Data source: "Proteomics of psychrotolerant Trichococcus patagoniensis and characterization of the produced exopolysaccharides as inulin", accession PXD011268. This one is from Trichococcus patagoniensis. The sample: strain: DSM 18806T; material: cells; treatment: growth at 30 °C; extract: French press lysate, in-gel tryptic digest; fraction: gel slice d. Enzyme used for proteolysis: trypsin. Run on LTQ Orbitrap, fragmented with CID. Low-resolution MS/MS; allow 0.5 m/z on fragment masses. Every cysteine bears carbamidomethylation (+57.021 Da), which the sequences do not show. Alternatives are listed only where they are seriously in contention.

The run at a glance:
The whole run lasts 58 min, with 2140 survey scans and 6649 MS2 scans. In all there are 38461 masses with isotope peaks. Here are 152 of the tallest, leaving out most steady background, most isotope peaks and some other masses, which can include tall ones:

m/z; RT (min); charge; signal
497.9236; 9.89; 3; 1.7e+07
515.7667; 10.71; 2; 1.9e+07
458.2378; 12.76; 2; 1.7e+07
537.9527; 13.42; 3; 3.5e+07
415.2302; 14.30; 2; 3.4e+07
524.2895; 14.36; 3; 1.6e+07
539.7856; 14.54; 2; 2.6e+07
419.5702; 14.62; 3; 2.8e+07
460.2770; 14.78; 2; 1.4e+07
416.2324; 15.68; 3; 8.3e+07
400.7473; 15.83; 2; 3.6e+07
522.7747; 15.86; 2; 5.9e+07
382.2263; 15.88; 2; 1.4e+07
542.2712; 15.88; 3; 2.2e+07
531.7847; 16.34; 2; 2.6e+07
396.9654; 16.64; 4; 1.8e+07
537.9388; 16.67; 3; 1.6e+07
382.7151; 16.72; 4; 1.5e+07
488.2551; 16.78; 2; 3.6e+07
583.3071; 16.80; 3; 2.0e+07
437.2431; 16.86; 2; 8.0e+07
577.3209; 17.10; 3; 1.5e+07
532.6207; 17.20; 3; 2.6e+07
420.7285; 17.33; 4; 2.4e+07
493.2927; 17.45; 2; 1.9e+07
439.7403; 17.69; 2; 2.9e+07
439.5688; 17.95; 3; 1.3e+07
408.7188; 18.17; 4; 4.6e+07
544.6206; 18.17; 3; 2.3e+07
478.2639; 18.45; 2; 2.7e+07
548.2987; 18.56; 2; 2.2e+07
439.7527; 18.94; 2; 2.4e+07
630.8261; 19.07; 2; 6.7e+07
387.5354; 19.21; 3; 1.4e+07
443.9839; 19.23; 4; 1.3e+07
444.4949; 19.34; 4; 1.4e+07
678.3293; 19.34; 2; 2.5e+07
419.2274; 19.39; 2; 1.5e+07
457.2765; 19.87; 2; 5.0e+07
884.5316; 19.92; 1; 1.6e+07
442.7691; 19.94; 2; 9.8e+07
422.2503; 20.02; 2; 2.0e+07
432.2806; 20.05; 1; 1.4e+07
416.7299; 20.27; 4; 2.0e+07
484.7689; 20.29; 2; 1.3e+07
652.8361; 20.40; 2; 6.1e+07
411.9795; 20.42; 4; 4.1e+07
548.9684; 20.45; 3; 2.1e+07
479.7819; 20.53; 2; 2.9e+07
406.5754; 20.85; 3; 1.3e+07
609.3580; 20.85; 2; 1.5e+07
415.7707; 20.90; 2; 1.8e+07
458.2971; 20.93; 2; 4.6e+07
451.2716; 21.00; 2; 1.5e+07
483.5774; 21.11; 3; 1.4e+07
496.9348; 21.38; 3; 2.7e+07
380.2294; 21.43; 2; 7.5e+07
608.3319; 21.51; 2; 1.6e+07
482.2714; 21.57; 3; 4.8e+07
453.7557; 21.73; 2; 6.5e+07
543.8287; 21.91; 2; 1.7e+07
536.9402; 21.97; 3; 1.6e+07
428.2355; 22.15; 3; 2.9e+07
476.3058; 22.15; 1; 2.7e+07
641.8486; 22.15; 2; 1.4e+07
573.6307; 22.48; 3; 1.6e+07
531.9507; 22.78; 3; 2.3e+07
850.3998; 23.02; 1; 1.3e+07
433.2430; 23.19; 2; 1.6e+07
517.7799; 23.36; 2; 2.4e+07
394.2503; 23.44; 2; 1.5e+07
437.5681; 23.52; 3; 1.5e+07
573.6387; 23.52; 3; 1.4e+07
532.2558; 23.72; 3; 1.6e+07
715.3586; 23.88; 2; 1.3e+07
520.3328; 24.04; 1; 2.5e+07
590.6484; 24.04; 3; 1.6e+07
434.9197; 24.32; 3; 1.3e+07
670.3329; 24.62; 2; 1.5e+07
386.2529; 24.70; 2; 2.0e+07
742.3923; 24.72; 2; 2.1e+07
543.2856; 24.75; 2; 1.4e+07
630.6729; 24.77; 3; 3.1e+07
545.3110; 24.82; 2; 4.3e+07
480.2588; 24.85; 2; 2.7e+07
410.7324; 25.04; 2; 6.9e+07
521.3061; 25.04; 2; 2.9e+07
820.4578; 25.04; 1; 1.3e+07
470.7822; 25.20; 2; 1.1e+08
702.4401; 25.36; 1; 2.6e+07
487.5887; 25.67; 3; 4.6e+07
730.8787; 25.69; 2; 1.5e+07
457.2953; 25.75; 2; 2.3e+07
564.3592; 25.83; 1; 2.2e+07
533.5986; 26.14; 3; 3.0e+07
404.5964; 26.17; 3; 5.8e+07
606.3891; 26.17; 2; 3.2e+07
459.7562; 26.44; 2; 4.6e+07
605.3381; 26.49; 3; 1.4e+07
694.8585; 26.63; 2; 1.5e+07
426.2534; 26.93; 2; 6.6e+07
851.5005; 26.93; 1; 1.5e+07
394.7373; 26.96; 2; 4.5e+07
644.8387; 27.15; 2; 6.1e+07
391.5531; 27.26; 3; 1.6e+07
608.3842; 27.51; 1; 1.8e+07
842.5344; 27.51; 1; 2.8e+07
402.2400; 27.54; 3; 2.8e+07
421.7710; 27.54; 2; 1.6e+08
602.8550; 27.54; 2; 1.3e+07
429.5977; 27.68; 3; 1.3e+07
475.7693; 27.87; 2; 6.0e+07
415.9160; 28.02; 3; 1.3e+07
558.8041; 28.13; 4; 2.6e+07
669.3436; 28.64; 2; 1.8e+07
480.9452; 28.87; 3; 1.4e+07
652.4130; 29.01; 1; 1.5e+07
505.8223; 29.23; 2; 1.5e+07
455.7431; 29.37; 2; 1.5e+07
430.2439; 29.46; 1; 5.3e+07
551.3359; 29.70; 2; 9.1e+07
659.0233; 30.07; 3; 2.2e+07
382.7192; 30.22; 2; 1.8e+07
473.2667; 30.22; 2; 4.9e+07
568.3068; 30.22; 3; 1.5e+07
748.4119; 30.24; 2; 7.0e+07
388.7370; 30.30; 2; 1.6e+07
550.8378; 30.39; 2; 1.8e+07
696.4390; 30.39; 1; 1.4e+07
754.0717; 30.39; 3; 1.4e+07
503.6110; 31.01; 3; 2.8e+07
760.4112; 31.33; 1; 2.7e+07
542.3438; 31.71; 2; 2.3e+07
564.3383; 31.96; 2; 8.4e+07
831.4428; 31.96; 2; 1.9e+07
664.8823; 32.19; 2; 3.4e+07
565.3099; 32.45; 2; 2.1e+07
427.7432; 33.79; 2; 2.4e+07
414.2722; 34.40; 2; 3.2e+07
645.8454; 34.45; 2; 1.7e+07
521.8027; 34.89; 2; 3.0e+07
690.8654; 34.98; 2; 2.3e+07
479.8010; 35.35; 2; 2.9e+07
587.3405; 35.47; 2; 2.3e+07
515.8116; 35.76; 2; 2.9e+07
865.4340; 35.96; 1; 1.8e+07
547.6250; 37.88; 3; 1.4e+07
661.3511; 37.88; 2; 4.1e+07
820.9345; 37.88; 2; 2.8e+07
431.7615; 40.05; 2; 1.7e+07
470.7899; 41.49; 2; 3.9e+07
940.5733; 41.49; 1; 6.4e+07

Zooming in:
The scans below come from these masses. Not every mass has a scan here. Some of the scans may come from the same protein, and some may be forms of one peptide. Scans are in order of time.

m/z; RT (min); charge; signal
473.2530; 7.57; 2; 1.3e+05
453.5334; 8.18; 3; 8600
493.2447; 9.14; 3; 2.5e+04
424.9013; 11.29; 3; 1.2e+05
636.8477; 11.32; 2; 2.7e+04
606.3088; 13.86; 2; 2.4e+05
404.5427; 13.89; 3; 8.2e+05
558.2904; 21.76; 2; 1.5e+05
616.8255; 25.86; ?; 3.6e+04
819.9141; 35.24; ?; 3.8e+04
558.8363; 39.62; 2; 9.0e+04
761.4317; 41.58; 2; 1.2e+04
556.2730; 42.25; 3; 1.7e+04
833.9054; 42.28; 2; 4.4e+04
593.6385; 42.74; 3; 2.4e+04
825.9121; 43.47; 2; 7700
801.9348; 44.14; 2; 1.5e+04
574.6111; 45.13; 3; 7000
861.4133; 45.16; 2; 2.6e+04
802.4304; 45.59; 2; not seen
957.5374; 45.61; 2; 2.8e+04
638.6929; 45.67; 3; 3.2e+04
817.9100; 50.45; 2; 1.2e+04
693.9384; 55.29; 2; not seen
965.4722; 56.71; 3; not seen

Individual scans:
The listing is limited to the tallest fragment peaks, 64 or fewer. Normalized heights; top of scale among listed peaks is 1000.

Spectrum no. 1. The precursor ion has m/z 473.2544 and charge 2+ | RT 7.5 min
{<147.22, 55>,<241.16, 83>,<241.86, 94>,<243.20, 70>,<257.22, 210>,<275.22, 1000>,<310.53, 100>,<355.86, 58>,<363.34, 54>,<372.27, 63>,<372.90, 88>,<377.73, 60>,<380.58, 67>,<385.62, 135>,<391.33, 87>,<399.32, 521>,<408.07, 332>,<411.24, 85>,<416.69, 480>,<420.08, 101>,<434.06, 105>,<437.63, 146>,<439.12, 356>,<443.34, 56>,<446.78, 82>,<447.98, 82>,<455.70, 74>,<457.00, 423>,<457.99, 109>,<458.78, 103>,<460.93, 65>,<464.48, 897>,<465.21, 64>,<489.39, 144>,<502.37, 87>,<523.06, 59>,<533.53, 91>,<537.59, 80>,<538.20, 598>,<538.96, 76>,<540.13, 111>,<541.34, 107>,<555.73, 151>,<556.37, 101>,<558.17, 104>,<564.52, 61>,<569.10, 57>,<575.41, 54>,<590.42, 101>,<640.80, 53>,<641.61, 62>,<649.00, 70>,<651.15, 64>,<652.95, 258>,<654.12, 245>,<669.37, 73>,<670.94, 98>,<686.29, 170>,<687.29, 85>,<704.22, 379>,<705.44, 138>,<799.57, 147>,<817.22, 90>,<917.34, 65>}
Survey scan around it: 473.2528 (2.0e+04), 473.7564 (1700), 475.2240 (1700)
Putative peptide: (+42.01)-AQNTVDKK
Confidence: near certain
From: PTS system IID component (Man family) (C8U37_10883, A0A2T5IL09)
Peak identities: {"147.22": "y1+ +K", "275.22": "y2+ +K", "489.39": "y4+ +VD", "590.42": "y5+ +T", "704.22": "y6+ +N", "416.69": "y7++ +Q", "457.00": "b4+", "556.37": "b5+ +V", "799.57": "b7+ +DK", "257.22": "y2-H2O+", "372.27": "y3-H2O+", "439.12": "b4-H2O+", "538.20": "b5-H2O+", "464.48": "precursor-H2O++", "457.99": "b4+ M+1"}

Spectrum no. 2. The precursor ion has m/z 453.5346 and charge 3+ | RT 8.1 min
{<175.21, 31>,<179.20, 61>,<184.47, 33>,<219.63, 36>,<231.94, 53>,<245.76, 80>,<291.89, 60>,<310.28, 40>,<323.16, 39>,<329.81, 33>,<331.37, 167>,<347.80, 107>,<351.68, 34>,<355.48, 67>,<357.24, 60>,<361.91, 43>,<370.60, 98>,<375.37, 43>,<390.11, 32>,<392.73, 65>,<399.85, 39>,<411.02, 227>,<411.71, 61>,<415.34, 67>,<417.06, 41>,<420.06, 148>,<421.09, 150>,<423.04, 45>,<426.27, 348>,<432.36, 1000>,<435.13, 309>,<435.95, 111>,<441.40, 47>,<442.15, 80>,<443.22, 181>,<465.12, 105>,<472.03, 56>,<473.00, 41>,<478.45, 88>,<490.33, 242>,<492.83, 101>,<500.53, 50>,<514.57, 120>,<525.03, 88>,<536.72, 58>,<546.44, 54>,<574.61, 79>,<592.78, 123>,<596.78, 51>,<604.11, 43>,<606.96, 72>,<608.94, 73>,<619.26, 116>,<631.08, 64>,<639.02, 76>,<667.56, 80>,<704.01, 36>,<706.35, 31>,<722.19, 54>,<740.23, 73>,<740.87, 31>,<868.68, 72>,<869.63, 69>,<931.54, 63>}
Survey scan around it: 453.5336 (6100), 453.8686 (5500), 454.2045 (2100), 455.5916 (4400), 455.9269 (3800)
Putative peptide: M(+15.99)YKEATEDEAR
Confidence: near certain
From: AP2 domain-containing protein (C8U37_11430, A0A2T5IHI1)
Peak identities: {"490.33": "y4+", "619.26": "y5+ +E", "310.28": "y5++", "525.03": "y9++", "740.23": "b6+", "370.60": "b6++", "435.13": "b7++ +E", "492.83": "b8++ +D", "592.78": "b10++ +EA", "421.09": "b3-H2O+", "426.27": "b7-H2O++", "411.02": "a3+"}

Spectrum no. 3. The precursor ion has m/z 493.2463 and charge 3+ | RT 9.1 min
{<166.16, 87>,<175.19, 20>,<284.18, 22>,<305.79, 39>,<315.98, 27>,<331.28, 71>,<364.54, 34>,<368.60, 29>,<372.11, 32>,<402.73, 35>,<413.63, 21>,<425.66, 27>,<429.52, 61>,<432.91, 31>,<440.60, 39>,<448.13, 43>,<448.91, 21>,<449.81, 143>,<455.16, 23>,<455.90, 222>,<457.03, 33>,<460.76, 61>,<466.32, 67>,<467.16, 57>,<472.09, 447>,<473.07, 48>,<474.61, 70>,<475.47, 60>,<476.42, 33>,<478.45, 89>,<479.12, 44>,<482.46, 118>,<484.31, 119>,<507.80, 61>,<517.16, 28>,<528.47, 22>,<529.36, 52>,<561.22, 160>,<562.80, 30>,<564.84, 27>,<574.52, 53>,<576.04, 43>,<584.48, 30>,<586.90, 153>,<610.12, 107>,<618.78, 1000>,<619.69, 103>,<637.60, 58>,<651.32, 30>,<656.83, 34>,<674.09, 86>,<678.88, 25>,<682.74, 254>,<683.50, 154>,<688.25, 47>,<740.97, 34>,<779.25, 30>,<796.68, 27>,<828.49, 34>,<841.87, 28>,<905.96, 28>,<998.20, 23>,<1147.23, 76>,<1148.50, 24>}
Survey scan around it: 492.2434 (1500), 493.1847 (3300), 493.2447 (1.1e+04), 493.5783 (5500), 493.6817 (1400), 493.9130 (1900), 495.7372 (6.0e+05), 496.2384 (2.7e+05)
Putative peptide: IKDHVM(+15.99)EYDRR
Confidence: near certain
From: 2,3,4,5-tetrahydropyridine-2,6-dicarboxylate N-acetyltransferase (dapH, A0A2T5I8U8)
Peak identities: {"175.19": "y1+ +R", "331.28": "y2+ +R", "166.16": "y2++", "561.22": "y8++", "618.78": "y9++ +D", "682.74": "y10++ +K", "455.90": "y10+++", "674.09": "y10-H2O++", "449.81": "y10-H2O+++", "610.12": "y9-H2O++ or y9-NH3++"}

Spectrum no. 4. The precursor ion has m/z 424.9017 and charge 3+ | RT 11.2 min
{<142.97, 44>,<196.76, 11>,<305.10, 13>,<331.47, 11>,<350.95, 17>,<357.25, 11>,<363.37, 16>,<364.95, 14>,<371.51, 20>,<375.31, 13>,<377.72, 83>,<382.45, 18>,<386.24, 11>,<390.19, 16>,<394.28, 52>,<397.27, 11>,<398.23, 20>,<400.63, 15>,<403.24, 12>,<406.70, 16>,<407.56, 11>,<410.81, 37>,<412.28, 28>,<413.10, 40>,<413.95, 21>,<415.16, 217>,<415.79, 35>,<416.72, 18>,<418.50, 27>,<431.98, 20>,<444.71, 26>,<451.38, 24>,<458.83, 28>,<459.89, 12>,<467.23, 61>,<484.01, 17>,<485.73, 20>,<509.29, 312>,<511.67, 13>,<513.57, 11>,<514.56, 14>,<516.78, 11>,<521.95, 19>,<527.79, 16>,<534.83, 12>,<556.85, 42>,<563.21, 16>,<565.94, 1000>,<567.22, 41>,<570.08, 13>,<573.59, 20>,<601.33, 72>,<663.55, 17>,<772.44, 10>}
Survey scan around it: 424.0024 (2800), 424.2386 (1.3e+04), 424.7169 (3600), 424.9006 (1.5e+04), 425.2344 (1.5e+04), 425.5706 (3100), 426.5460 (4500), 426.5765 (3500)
Putative peptide: AAITEAREQGVK
Confidence: near certain
From: Sugar-phosphatase (C8U37_11727, A0A2T5IF16)
Peak identities: {"394.28": "y7++", "458.83": "y8++ +E", "509.29": "y9++ +T", "565.94": "y10++ +I", "377.72": "y10+++", "601.33": "y11++ +A", "142.97": "b2+ +AA", "485.73": "b9++", "556.85": "y10-H2O++"}

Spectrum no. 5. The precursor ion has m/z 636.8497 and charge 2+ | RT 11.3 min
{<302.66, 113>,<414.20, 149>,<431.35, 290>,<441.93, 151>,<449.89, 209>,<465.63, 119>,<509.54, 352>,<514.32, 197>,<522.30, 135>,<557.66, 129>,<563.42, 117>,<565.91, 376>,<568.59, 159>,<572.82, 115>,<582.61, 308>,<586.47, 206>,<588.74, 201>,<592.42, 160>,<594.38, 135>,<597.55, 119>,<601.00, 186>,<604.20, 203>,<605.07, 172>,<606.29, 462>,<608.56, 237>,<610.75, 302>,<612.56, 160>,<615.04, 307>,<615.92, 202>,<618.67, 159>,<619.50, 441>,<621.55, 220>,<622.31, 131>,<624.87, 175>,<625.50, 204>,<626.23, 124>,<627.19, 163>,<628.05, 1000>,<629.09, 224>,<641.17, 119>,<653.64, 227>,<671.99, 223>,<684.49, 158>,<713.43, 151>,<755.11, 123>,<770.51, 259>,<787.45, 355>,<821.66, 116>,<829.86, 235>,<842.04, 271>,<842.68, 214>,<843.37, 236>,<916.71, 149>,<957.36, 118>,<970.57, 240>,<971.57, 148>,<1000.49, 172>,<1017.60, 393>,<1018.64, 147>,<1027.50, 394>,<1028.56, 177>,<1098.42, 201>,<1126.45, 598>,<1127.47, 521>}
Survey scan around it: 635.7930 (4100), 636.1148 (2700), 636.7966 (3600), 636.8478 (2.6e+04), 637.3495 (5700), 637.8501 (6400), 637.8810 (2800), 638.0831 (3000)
Putative peptide: AAITEAREQGVK
Confidence: near certain
From: Sugar-phosphatase (C8U37_11727, A0A2T5IF16)
Peak identities: {"431.35": "y4+", "787.45": "y7+ +ARE", "916.71": "y8+ +E", "1017.60": "y9+ +T", "509.54": "y9++", "565.91": "y10++ +I", "713.43": "b7+", "970.57": "b9+ +EQ", "1027.50": "b10+ +G", "1126.45": "b11+ +V", "628.05": "precursor-H2O++", "971.57": "b9+ M+1", "1018.64": "y9+ M+1", "1028.56": "b10+ M+1", "1127.47": "b11+ M+1"}

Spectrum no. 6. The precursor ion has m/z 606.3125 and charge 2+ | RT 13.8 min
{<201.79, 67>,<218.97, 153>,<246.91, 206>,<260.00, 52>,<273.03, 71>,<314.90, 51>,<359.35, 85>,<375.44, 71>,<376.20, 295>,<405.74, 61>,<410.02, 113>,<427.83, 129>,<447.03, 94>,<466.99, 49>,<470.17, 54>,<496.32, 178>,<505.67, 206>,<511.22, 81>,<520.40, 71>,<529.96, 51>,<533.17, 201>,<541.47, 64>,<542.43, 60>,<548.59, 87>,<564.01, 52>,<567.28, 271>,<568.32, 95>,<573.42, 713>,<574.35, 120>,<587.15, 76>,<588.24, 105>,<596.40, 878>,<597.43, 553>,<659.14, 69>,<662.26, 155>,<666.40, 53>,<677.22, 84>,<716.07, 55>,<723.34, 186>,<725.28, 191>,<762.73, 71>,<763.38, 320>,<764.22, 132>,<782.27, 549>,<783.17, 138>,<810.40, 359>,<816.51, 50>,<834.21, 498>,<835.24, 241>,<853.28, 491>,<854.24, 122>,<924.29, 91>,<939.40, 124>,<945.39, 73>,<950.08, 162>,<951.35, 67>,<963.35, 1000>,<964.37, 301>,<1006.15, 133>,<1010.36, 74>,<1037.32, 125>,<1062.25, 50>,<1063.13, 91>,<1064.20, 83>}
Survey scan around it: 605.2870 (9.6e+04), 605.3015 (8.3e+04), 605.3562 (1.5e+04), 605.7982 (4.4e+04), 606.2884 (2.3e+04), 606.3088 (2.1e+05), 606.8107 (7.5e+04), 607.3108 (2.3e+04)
Putative peptide: SNAESGVAHAIR
Confidence: near certain
From: Sugar-phosphatase (C8U37_11727, A0A2T5IF16)
Peak identities: {"496.32": "y4+", "567.28": "y5+ +A", "666.40": "y6+ +V", "723.34": "y7+ +G", "810.40": "y8+ +S", "405.74": "y8++", "939.40": "y9+ +E", "470.17": "y9++", "1010.36": "y10+ +A", "505.67": "y10++", "273.03": "b3+ +SNA", "853.28": "b9+", "924.29": "b10+ +A", "1037.32": "b11+ +I", "568.32": "y5+ M+1", "854.24": "b9+ M+1"}

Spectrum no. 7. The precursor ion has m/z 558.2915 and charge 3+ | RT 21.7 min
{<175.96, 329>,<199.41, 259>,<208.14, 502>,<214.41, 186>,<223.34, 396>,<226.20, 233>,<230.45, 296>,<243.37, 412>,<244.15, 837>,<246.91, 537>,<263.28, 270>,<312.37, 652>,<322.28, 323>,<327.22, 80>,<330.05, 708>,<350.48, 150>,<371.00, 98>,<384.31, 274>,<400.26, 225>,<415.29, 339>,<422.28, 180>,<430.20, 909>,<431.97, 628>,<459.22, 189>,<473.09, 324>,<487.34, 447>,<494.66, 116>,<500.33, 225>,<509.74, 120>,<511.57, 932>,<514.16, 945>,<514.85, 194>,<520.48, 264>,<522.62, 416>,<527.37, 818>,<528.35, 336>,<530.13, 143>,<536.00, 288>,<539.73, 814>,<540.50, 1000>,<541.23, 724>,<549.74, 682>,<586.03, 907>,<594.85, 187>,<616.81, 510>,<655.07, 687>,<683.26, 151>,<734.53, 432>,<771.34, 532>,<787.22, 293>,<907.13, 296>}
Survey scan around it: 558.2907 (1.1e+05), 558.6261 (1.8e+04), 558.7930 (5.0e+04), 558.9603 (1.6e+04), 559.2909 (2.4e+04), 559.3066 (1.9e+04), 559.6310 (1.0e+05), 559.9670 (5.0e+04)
Putative peptide: HLIYETSNLDSGVPK
Confidence: very likely
Peak identities: {"244.15": "y2+ +PK", "400.26": "y4+ +GV", "487.34": "y5+ +S", "415.29": "y8++ +NLD", "459.22": "y9++ +S", "509.74": "y10++ +T", "527.37": "b4+", "226.20": "y2-H2O+", "500.33": "y10-H2O++", "223.34": "a2+", "528.35": "b4+ M+1"}

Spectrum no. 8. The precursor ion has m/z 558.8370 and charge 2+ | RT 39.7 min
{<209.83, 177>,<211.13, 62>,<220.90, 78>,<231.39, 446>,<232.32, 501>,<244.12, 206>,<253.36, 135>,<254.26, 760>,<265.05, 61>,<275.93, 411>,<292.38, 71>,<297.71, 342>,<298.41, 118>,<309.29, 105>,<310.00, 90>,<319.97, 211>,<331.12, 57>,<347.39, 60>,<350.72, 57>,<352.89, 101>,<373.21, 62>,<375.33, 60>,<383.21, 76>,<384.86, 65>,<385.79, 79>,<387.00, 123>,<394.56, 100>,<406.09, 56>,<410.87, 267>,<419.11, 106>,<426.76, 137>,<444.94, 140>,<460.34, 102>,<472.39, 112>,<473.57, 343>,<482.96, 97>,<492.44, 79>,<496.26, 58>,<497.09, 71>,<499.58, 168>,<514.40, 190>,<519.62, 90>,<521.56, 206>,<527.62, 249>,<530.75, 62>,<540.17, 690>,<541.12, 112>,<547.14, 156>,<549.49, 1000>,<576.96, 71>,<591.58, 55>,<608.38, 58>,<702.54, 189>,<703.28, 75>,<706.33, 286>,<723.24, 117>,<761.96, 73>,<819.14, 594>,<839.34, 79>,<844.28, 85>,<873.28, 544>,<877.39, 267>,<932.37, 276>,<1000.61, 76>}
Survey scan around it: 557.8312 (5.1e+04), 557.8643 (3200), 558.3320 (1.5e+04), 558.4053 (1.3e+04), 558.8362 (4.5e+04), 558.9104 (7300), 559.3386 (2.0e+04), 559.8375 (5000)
Putative peptide: LAILEAYVPK
Confidence: very likely
From: GatB/YqeY domain-containing protein (C8U37_109140, A0A2T5IKP9)
Peak identities: {"244.12": "y2+ +PK", "706.33": "y6+", "819.14": "y7+ +L", "932.37": "y8+ +I", "540.17": "b5+", "873.28": "b8+ +AYV", "383.21": "a4+", "549.49": "precursor-H2O++", "541.12": "b5+ M+1"}

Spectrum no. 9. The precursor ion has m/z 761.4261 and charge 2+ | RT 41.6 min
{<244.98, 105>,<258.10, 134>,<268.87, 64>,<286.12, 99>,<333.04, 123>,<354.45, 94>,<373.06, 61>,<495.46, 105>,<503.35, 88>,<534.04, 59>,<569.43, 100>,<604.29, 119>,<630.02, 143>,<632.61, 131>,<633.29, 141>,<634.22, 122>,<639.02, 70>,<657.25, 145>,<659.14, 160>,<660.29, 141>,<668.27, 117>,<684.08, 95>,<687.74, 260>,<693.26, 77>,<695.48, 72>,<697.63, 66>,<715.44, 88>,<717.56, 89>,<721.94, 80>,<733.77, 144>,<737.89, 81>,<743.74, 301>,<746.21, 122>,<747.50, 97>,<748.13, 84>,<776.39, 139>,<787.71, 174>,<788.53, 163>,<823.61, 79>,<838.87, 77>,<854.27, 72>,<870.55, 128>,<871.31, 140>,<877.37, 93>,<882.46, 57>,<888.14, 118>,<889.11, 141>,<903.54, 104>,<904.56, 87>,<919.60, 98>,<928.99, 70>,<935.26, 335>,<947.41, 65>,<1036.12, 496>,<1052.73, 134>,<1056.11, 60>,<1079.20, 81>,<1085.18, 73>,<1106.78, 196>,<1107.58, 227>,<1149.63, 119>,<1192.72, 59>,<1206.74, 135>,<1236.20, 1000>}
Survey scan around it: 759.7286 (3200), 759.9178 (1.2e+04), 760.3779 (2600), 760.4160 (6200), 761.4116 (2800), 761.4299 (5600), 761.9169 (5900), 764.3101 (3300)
Putative peptide: WVSITFAPTVSSVK
Confidence: near certain
From: PTS system IID component (Man family) (C8U37_10883, A0A2T5IL09)
Peak identities: {"333.04": "y3+ +SVK", "935.26": "y9+", "1036.12": "y10+ +T", "1149.63": "y11+ +I", "1236.20": "y12+ +S", "668.27": "y13++ +V", "286.12": "b2+ +WV", "373.06": "b3+ +S", "268.87": "b2-NH3+", "258.10": "a2+"}

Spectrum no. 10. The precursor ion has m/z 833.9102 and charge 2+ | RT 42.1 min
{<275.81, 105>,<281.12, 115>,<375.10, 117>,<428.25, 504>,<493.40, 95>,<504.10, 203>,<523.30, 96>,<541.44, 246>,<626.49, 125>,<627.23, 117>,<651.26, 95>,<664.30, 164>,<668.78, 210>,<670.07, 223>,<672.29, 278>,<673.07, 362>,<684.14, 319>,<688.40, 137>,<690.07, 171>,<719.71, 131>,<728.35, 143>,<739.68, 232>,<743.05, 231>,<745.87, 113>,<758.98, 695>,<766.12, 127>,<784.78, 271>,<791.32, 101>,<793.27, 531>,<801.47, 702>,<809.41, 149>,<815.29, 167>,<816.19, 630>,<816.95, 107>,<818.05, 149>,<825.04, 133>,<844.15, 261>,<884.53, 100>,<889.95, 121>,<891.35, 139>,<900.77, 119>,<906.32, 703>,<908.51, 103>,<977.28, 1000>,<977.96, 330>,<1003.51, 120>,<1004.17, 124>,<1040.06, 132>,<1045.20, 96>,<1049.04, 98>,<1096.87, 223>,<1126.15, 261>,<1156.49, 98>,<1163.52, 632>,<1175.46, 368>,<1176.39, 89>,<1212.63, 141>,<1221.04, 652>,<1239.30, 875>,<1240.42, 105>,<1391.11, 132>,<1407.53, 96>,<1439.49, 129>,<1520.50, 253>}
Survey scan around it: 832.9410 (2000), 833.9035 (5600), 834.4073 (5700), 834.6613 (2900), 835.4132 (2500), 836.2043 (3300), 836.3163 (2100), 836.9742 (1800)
Putative peptide: M(+15.99)QNGGWAFAM(+15.99)IPAIK
Confidence: near certain
From: PTS system IID component (Man family) (C8U37_10883, A0A2T5IL09)
Peak identities: {"428.25": "y4+", "541.44": "y5+ +I", "688.40": "y6+ +M(+15.99)", "758.98": "y7+ +A", "906.32": "y8+ +F", "977.28": "y9+ +A", "1163.52": "y10+ +W", "275.81": "b2+ +M(+15.99)Q", "504.10": "b5+ +NGG", "690.07": "b6+ +W", "1126.15": "b10+", "1239.30": "b11+ +I", "1407.53": "b13+ +PA", "1520.50": "b14+ +I", "523.30": "y5-H2O+", "673.07": "b6-NH3+", "743.05": "b7-H2O+", "825.04": "precursor-H2O++", "1240.42": "b11+ M+1"}

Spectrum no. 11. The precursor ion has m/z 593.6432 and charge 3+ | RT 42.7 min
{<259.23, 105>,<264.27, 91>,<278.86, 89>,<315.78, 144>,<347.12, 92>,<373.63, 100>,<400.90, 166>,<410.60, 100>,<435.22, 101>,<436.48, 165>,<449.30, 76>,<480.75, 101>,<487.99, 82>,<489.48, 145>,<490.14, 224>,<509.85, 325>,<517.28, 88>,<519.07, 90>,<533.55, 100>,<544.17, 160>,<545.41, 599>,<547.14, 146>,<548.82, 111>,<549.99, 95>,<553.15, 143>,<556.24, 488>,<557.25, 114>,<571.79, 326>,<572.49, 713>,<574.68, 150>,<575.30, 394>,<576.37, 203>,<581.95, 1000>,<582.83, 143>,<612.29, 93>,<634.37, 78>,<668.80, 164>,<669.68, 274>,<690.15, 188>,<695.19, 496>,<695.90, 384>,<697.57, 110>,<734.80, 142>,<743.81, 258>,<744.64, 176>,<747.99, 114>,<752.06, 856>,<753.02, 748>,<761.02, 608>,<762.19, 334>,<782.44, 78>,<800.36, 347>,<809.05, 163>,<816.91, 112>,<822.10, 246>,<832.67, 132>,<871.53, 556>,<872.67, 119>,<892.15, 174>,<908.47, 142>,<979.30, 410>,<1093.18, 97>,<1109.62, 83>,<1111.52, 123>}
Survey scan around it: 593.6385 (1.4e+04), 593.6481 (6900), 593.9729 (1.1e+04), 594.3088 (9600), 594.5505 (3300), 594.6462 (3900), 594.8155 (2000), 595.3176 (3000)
Relative to scan 10, the neutral mass is about 112.10 Da heavier. Recurring here: that scan's b6+. Shifted by that mass: scan 10's y6+ to 800.36 (y7+ here), y7+ to 871.53 (y8+ here).
Putative peptide: M(+15.99)QNGGWAFAMIPAIKK
Confidence: near certain
From: PTS system IID component (Man family) (C8U37_10883, A0A2T5IL09)
Peak identities: {"556.24": "y5+", "800.36": "y7+ +MI", "400.90": "y7++", "871.53": "y8+ +A", "436.48": "y8++", "509.85": "y9++ +F", "545.41": "y10++ +A", "695.19": "y13++ +GGW", "690.15": "b6+", "979.30": "b9+ +AFA", "490.14": "b9++", "612.29": "b11++ +MI", "782.44": "y7-H2O+", "816.91": "b15++ or y15++", "557.25": "y5+ M+1", "872.67": "y8+ M+1"}

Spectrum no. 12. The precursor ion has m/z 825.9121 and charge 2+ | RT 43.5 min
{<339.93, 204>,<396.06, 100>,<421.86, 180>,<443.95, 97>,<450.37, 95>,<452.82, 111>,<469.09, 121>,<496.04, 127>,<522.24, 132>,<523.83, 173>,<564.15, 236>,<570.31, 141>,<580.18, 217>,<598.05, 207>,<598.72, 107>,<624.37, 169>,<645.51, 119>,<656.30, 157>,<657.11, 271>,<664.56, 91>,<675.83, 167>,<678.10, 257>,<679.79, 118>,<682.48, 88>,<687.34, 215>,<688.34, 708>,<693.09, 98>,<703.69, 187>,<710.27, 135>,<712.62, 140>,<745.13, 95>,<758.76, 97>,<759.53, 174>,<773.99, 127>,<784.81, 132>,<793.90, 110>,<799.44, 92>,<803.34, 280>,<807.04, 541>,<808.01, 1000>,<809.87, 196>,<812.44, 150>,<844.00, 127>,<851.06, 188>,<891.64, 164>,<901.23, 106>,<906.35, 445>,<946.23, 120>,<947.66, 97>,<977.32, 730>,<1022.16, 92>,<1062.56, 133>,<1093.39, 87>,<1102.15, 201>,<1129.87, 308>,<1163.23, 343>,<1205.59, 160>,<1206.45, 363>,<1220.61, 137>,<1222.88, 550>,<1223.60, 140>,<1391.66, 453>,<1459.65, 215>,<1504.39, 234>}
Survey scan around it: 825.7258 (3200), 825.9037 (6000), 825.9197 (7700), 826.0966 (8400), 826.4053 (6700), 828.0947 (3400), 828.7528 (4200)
Against scan 10, the neutral mass is about 16.00 Da lighter. Recurring here: scan 10's y6+, y8+, y9+ and y10+. Moved by the same mass: scan 10's b14+ to 1504.39.
Putative peptide: MQNGGWAFAM(+15.99)IPAIK
Confidence: near certain
From: PTS system IID component (Man family) (C8U37_10883, A0A2T5IL09)
Peak identities: {"688.34": "y6+", "906.35": "y8+ +FA", "977.32": "y9+ +A", "1163.23": "y10+ +W", "1220.61": "y11+ +G", "1391.66": "y13+ +NG", "745.13": "b7+", "1504.39": "b14+", "657.11": "b6-NH3+", "946.23": "b9-NH3+", "1206.45": "b11-NH3+"}

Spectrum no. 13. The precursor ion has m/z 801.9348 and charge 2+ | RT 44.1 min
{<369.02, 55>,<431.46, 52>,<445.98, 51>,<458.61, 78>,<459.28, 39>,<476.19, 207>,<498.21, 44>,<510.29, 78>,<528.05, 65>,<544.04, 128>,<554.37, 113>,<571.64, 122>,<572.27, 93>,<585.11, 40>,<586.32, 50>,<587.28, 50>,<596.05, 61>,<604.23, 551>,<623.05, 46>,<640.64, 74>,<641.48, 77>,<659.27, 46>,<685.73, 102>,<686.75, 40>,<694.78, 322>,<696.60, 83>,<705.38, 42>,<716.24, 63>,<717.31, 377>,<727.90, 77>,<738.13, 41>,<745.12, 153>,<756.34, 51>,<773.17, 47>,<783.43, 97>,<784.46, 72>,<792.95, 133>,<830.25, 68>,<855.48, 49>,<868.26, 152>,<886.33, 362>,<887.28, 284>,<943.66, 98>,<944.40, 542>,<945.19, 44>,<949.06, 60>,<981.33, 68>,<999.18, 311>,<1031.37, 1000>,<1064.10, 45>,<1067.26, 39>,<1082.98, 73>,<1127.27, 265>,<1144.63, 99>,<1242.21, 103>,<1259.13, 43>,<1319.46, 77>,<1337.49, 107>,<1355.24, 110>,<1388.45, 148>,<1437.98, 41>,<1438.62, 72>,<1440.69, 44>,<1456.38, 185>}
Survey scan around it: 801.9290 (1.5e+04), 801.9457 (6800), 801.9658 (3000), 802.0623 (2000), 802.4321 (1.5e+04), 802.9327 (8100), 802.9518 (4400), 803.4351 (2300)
Putative peptide: ITEDLSGGILQDLTK
Confidence: near certain
From: PTS system IID component (Man family) (C8U37_10883, A0A2T5IL09)
Peak identities: {"476.19": "y4+", "604.23": "y5+ +Q", "717.31": "y6+ +L", "830.25": "y7+ +I", "944.40": "y9+ +GG", "1031.37": "y10+ +S", "1144.63": "y11+ +L", "1388.45": "y13+ +ED", "694.78": "y13++", "572.27": "b5+", "659.27": "b6+ +S", "716.24": "b7+ +G", "773.17": "b8+ +G", "886.33": "b9+ +I", "999.18": "b10+ +L", "1127.27": "b11+ +Q", "1456.38": "b14+ +DLT", "685.73": "y13-H2O++", "868.26": "b9-H2O+", "981.33": "b10-H2O+", "1337.49": "b13-H2O+", "1438.62": "b14-H2O+", "544.04": "a5+", "745.12": "y14++ or a8+", "792.95": "precursor-H2O++"}

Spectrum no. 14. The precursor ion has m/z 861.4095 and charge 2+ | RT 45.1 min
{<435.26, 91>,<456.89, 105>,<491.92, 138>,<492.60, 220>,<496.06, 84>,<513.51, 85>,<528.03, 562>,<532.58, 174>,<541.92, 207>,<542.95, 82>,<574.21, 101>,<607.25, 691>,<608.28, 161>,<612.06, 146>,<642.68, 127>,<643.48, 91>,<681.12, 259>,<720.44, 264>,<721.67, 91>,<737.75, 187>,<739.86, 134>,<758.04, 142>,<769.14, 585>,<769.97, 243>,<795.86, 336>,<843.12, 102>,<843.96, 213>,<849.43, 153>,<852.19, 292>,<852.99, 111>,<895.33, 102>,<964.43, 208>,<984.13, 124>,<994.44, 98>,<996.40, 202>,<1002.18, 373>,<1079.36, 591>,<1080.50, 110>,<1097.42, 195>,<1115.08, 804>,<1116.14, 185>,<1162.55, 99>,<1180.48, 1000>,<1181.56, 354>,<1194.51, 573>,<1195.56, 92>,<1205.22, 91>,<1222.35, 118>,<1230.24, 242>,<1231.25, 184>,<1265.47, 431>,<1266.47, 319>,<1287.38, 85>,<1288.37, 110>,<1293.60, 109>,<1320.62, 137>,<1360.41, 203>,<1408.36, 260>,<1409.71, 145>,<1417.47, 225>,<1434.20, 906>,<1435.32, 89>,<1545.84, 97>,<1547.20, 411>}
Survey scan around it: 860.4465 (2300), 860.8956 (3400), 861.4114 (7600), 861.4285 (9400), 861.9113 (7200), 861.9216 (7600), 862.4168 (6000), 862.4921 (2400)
Putative peptide: AIEDLTDDEIDGFLR
Confidence: very likely
From: Gas vesicle protein (C8U37_12243, A0A2T5IC85)
Peak identities: {"435.26": "y3+ +FLR", "491.92": "y4+ +G", "607.25": "y5+ +D", "720.44": "y6+ +I", "849.43": "y7+ +E", "964.43": "y8+ +D", "1079.36": "y9+ +D", "1180.48": "y10+ +T", "1293.60": "y11+ +L", "1408.36": "y12+ +D", "769.14": "y13++ +E", "541.92": "b5+", "758.04": "b7+ +TD", "1002.18": "b9+ +DE", "1230.24": "b11+ +ID", "1287.38": "b12+ +G", "984.13": "b9-H2O+", "1097.42": "b10-H2O+", "852.19": "precursor-H2O++", "542.95": "b5+ M+1", "608.28": "y5+ M+1", "1080.50": "y9+ M+1", "1181.56": "y10+ M+1", "1231.25": "b11+ M+1"}

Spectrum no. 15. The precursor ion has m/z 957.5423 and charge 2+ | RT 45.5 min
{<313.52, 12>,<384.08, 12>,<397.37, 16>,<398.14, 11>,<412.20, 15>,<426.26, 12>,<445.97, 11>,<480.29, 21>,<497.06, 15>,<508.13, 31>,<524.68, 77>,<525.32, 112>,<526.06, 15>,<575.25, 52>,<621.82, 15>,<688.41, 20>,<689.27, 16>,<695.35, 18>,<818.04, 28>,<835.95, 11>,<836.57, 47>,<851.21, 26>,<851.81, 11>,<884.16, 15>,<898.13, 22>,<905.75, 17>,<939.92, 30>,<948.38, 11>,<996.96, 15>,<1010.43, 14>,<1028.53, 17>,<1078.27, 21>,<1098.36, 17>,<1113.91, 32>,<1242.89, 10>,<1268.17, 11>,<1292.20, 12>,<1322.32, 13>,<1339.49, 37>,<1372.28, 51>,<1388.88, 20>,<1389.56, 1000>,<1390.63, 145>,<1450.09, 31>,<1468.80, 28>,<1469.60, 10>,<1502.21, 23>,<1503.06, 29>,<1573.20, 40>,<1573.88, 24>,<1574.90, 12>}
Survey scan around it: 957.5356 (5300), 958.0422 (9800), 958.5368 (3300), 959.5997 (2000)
Putative peptide: IVQALPTINYLIENNAK
Confidence: near certain
From: Phosphoglycerate kinase (pgk, A0A2T5IN96)
Peak identities: {"575.25": "y5+", "1389.56": "y12+", "1573.88": "y14+ +AL", "525.32": "b5+", "836.57": "b8+ +PTI", "1468.80": "b13+", "508.13": "b5-NH3+", "1390.63": "y12+ M+1", "1469.60": "b13+ M+1", "1574.90": "y14+ M+1"}

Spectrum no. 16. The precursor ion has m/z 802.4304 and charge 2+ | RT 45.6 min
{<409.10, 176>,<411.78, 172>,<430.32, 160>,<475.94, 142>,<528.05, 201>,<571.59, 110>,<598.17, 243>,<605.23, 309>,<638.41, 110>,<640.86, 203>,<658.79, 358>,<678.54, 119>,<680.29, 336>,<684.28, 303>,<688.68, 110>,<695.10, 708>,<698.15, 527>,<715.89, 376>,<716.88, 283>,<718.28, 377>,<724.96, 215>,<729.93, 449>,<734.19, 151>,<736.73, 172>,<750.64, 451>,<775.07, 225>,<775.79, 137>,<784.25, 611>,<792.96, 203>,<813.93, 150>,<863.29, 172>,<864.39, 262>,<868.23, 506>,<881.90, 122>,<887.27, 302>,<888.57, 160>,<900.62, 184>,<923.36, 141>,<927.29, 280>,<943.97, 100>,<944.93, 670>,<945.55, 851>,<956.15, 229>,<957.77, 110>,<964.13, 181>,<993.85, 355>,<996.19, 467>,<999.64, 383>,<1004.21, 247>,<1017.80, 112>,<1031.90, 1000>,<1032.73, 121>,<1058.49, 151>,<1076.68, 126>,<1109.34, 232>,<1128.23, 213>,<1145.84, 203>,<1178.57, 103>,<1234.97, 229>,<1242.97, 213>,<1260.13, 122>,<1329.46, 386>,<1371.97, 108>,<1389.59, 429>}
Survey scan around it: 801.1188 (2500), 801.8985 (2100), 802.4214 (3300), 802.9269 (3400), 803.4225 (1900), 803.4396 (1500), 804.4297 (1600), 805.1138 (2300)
Putative peptide: ITEDLSGGILQ(+0.98)DLTK
Confidence: very likely
From: PTS system IID component (Man family) (C8U37_10883, A0A2T5IL09)
Peak identities: {"475.94": "y4+", "605.23": "y5+ +Q(+0.98)", "718.28": "y6+ +L", "888.57": "y8+ +GI", "945.55": "y9+ +G", "1389.59": "y13+", "999.64": "b10+", "698.15": "b7-H2O+"}

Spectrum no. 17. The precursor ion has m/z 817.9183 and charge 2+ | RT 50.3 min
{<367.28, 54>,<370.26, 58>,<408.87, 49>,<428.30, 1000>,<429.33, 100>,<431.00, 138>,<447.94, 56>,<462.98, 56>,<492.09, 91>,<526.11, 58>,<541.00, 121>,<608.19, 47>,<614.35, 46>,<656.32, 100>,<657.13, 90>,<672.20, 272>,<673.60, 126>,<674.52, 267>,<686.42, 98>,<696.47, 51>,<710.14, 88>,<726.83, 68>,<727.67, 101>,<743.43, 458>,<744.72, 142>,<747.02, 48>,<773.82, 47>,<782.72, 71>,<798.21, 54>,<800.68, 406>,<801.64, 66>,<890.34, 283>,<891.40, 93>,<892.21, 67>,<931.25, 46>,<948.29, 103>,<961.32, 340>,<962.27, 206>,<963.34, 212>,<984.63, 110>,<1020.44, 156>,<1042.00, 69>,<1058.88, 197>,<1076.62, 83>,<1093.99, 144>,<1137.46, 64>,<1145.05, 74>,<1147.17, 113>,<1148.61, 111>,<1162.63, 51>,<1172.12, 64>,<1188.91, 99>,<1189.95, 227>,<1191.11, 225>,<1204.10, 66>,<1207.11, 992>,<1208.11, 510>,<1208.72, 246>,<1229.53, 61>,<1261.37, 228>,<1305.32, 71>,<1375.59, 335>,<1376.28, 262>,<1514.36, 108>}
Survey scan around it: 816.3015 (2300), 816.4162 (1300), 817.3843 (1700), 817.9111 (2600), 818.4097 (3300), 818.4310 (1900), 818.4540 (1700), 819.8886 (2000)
Compared with scan 12, this peptide measures about 15.99 Da lighter. Shifted by that mass: that scan's y6+ to 672.20, y8+ to 890.34, y9+ to 961.32, y13+ to 1375.59.
Putative peptide: MQNGGWAFAMIPAIK
Confidence: near certain
From: PTS system IID component (Man family) (C8U37_10883, A0A2T5IL09)
Peak identities: {"428.30": "y4+", "541.00": "y5+ +I", "672.20": "y6+ +M", "743.43": "y7+ +A", "890.34": "y8+ +F", "961.32": "y9+ +A", "1261.37": "y12+ +GGW", "1375.59": "y13+ +N", "431.00": "b4+", "963.34": "b9+", "1207.11": "b11+ +MI", "429.33": "y4+ M+1", "891.40": "y8+ M+1", "962.27": "y9+ M+1", "1208.11": "b11+ M+1"}

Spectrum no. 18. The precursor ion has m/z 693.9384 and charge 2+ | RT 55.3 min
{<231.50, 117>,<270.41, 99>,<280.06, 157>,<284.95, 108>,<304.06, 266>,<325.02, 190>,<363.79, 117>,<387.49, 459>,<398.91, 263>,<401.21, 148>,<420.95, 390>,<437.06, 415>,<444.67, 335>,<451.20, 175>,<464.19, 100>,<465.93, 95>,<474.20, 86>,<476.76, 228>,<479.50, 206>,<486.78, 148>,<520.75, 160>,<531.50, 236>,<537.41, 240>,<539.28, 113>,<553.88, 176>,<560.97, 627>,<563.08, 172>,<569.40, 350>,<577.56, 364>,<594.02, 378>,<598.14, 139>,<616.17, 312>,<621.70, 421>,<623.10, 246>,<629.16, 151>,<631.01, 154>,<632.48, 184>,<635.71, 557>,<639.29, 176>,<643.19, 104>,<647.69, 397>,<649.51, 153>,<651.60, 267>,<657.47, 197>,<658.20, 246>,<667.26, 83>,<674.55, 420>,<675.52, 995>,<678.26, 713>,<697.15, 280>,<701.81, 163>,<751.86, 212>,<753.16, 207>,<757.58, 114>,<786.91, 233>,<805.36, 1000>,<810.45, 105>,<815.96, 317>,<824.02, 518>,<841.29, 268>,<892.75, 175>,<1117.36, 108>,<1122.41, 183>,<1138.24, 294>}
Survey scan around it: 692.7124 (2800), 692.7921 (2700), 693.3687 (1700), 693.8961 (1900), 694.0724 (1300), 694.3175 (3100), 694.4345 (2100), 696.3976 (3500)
Putative peptide: no reliable match

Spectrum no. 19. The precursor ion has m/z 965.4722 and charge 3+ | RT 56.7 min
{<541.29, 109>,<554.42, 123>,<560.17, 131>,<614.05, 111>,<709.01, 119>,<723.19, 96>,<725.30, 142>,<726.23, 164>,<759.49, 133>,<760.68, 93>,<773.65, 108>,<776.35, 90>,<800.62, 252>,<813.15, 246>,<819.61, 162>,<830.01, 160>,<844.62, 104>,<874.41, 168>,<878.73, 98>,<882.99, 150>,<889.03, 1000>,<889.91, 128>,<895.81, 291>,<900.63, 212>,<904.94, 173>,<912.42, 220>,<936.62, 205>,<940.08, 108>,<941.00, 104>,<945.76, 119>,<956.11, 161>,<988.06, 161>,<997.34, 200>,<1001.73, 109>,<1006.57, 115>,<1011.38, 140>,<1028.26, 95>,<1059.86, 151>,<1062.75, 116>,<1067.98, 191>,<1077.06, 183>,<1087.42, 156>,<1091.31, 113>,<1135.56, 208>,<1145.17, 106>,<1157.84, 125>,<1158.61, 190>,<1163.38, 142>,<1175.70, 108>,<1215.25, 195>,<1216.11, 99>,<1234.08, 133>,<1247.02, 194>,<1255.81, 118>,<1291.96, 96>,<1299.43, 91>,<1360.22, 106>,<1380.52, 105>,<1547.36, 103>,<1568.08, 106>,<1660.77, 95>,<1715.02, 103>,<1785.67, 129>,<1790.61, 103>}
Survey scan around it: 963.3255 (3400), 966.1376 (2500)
Putative peptide: NDPELGKYWASLGDLFVNDAFGTAHR selected as M+1
Confidence: toss-up
Also possible: N(+0.98)DPELGKYWASLGDLFVNDAFGTAHR, long shot
The extra dalton could be deamidation or an isotope peak.
From: Phosphoglycerate kinase (pgk, A0A2T5IN96)
Peak identities for the leading candidate: {"541.29": "y5+", "759.49": "y7+ +AF", "874.41": "y8+ +D", "1087.42": "y10+ +VN", "1790.61": "y17+", "895.81": "y17++", "1163.38": "y21++", "889.03": "y24+++ +PEL", "773.65": "b14++", "1067.98": "b19++", "1291.96": "b24++", "1360.22": "b25++ +H", "1247.02": "b23-H2O++"}

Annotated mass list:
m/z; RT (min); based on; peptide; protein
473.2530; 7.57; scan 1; (+42.01)-AQNTVDKK; PTS system IID component (Man family) (A0A2T5IL09)
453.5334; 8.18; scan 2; M(+15.99)YKEATEDEAR; AP2 domain-containing protein (A0A2T5IHI1)
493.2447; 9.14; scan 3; IKDHVM(+15.99)EYDRR; dapH
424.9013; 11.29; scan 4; AAITEAREQGVK; Sugar-phosphatase (A0A2T5IF16)
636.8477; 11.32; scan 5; AAITEAREQGVK; Sugar-phosphatase (A0A2T5IF16)
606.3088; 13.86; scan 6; SNAESGVAHAIR; Sugar-phosphatase (A0A2T5IF16)
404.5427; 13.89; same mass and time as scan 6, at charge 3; SNAESGVAHAIR; Sugar-phosphatase (A0A2T5IF16)
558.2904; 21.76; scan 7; HLIYETSNLDSGVPK; -
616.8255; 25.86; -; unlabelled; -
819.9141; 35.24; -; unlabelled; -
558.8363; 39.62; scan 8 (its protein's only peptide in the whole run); LAILEAYVPK; GatB/YqeY domain-containing protein (A0A2T5IKP9) (rests on one peptide)
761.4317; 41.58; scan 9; WVSITFAPTVSSVK; PTS system IID component (Man family) (A0A2T5IL09)
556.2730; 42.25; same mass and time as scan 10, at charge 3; M(+15.99)QNGGWAFAM(+15.99)IPAIK; PTS system IID component (Man family) (A0A2T5IL09)
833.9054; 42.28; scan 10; M(+15.99)QNGGWAFAM(+15.99)IPAIK; PTS system IID component (Man family) (A0A2T5IL09)
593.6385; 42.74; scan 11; M(+15.99)QNGGWAFAMIPAIKK; PTS system IID component (Man family) (A0A2T5IL09)
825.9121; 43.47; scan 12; MQNGGWAFAM(+15.99)IPAIK; PTS system IID component (Man family) (A0A2T5IL09)
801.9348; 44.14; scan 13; ITEDLSGGILQDLTK; PTS system IID component (Man family) (A0A2T5IL09)
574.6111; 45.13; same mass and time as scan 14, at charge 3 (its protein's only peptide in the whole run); AIEDLTDDEIDGFLR; Gas vesicle protein (A0A2T5IC85) (rests on one peptide)
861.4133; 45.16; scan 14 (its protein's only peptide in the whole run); AIEDLTDDEIDGFLR; Gas vesicle protein (A0A2T5IC85) (rests on one peptide)
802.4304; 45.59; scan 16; ITEDLSGGILQ(+0.98)DLTK; PTS system IID component (Man family) (A0A2T5IL09)
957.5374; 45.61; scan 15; IVQALPTINYLIENNAK; pgk
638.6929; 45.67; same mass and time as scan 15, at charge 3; IVQALPTINYLIENNAK; pgk
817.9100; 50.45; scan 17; MQNGGWAFAMIPAIK; PTS system IID component (Man family) (A0A2T5IL09)
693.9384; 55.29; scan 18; unlabelled; -
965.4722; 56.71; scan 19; NDPELGKYWASLGDLFVNDAFGTAHR selected as M+1 (uncertain); pgk

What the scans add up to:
- Scans 1, 9, 10, 11, 12, 13, 16 and 17: 5 peptides of PTS system IID component (Man family) (C8U37_10883, A0A2T5IL09). These scans cover residues 2-9, 36-51, 174-188 and 205-218 of its 308 residues.
- Scans 4, 5 and 6: 2 peptides of Sugar-phosphatase (C8U37_11727, A0A2T5IF16). These scans cover residues 27-38 and 254-265 of its 270 residues.
- Scans 15 and 19: 2 peptides of Phosphoglycerate kinase (pgk, A0A2T5IN96). These scans cover residues 37-53 and 131-156 of its 396 residues.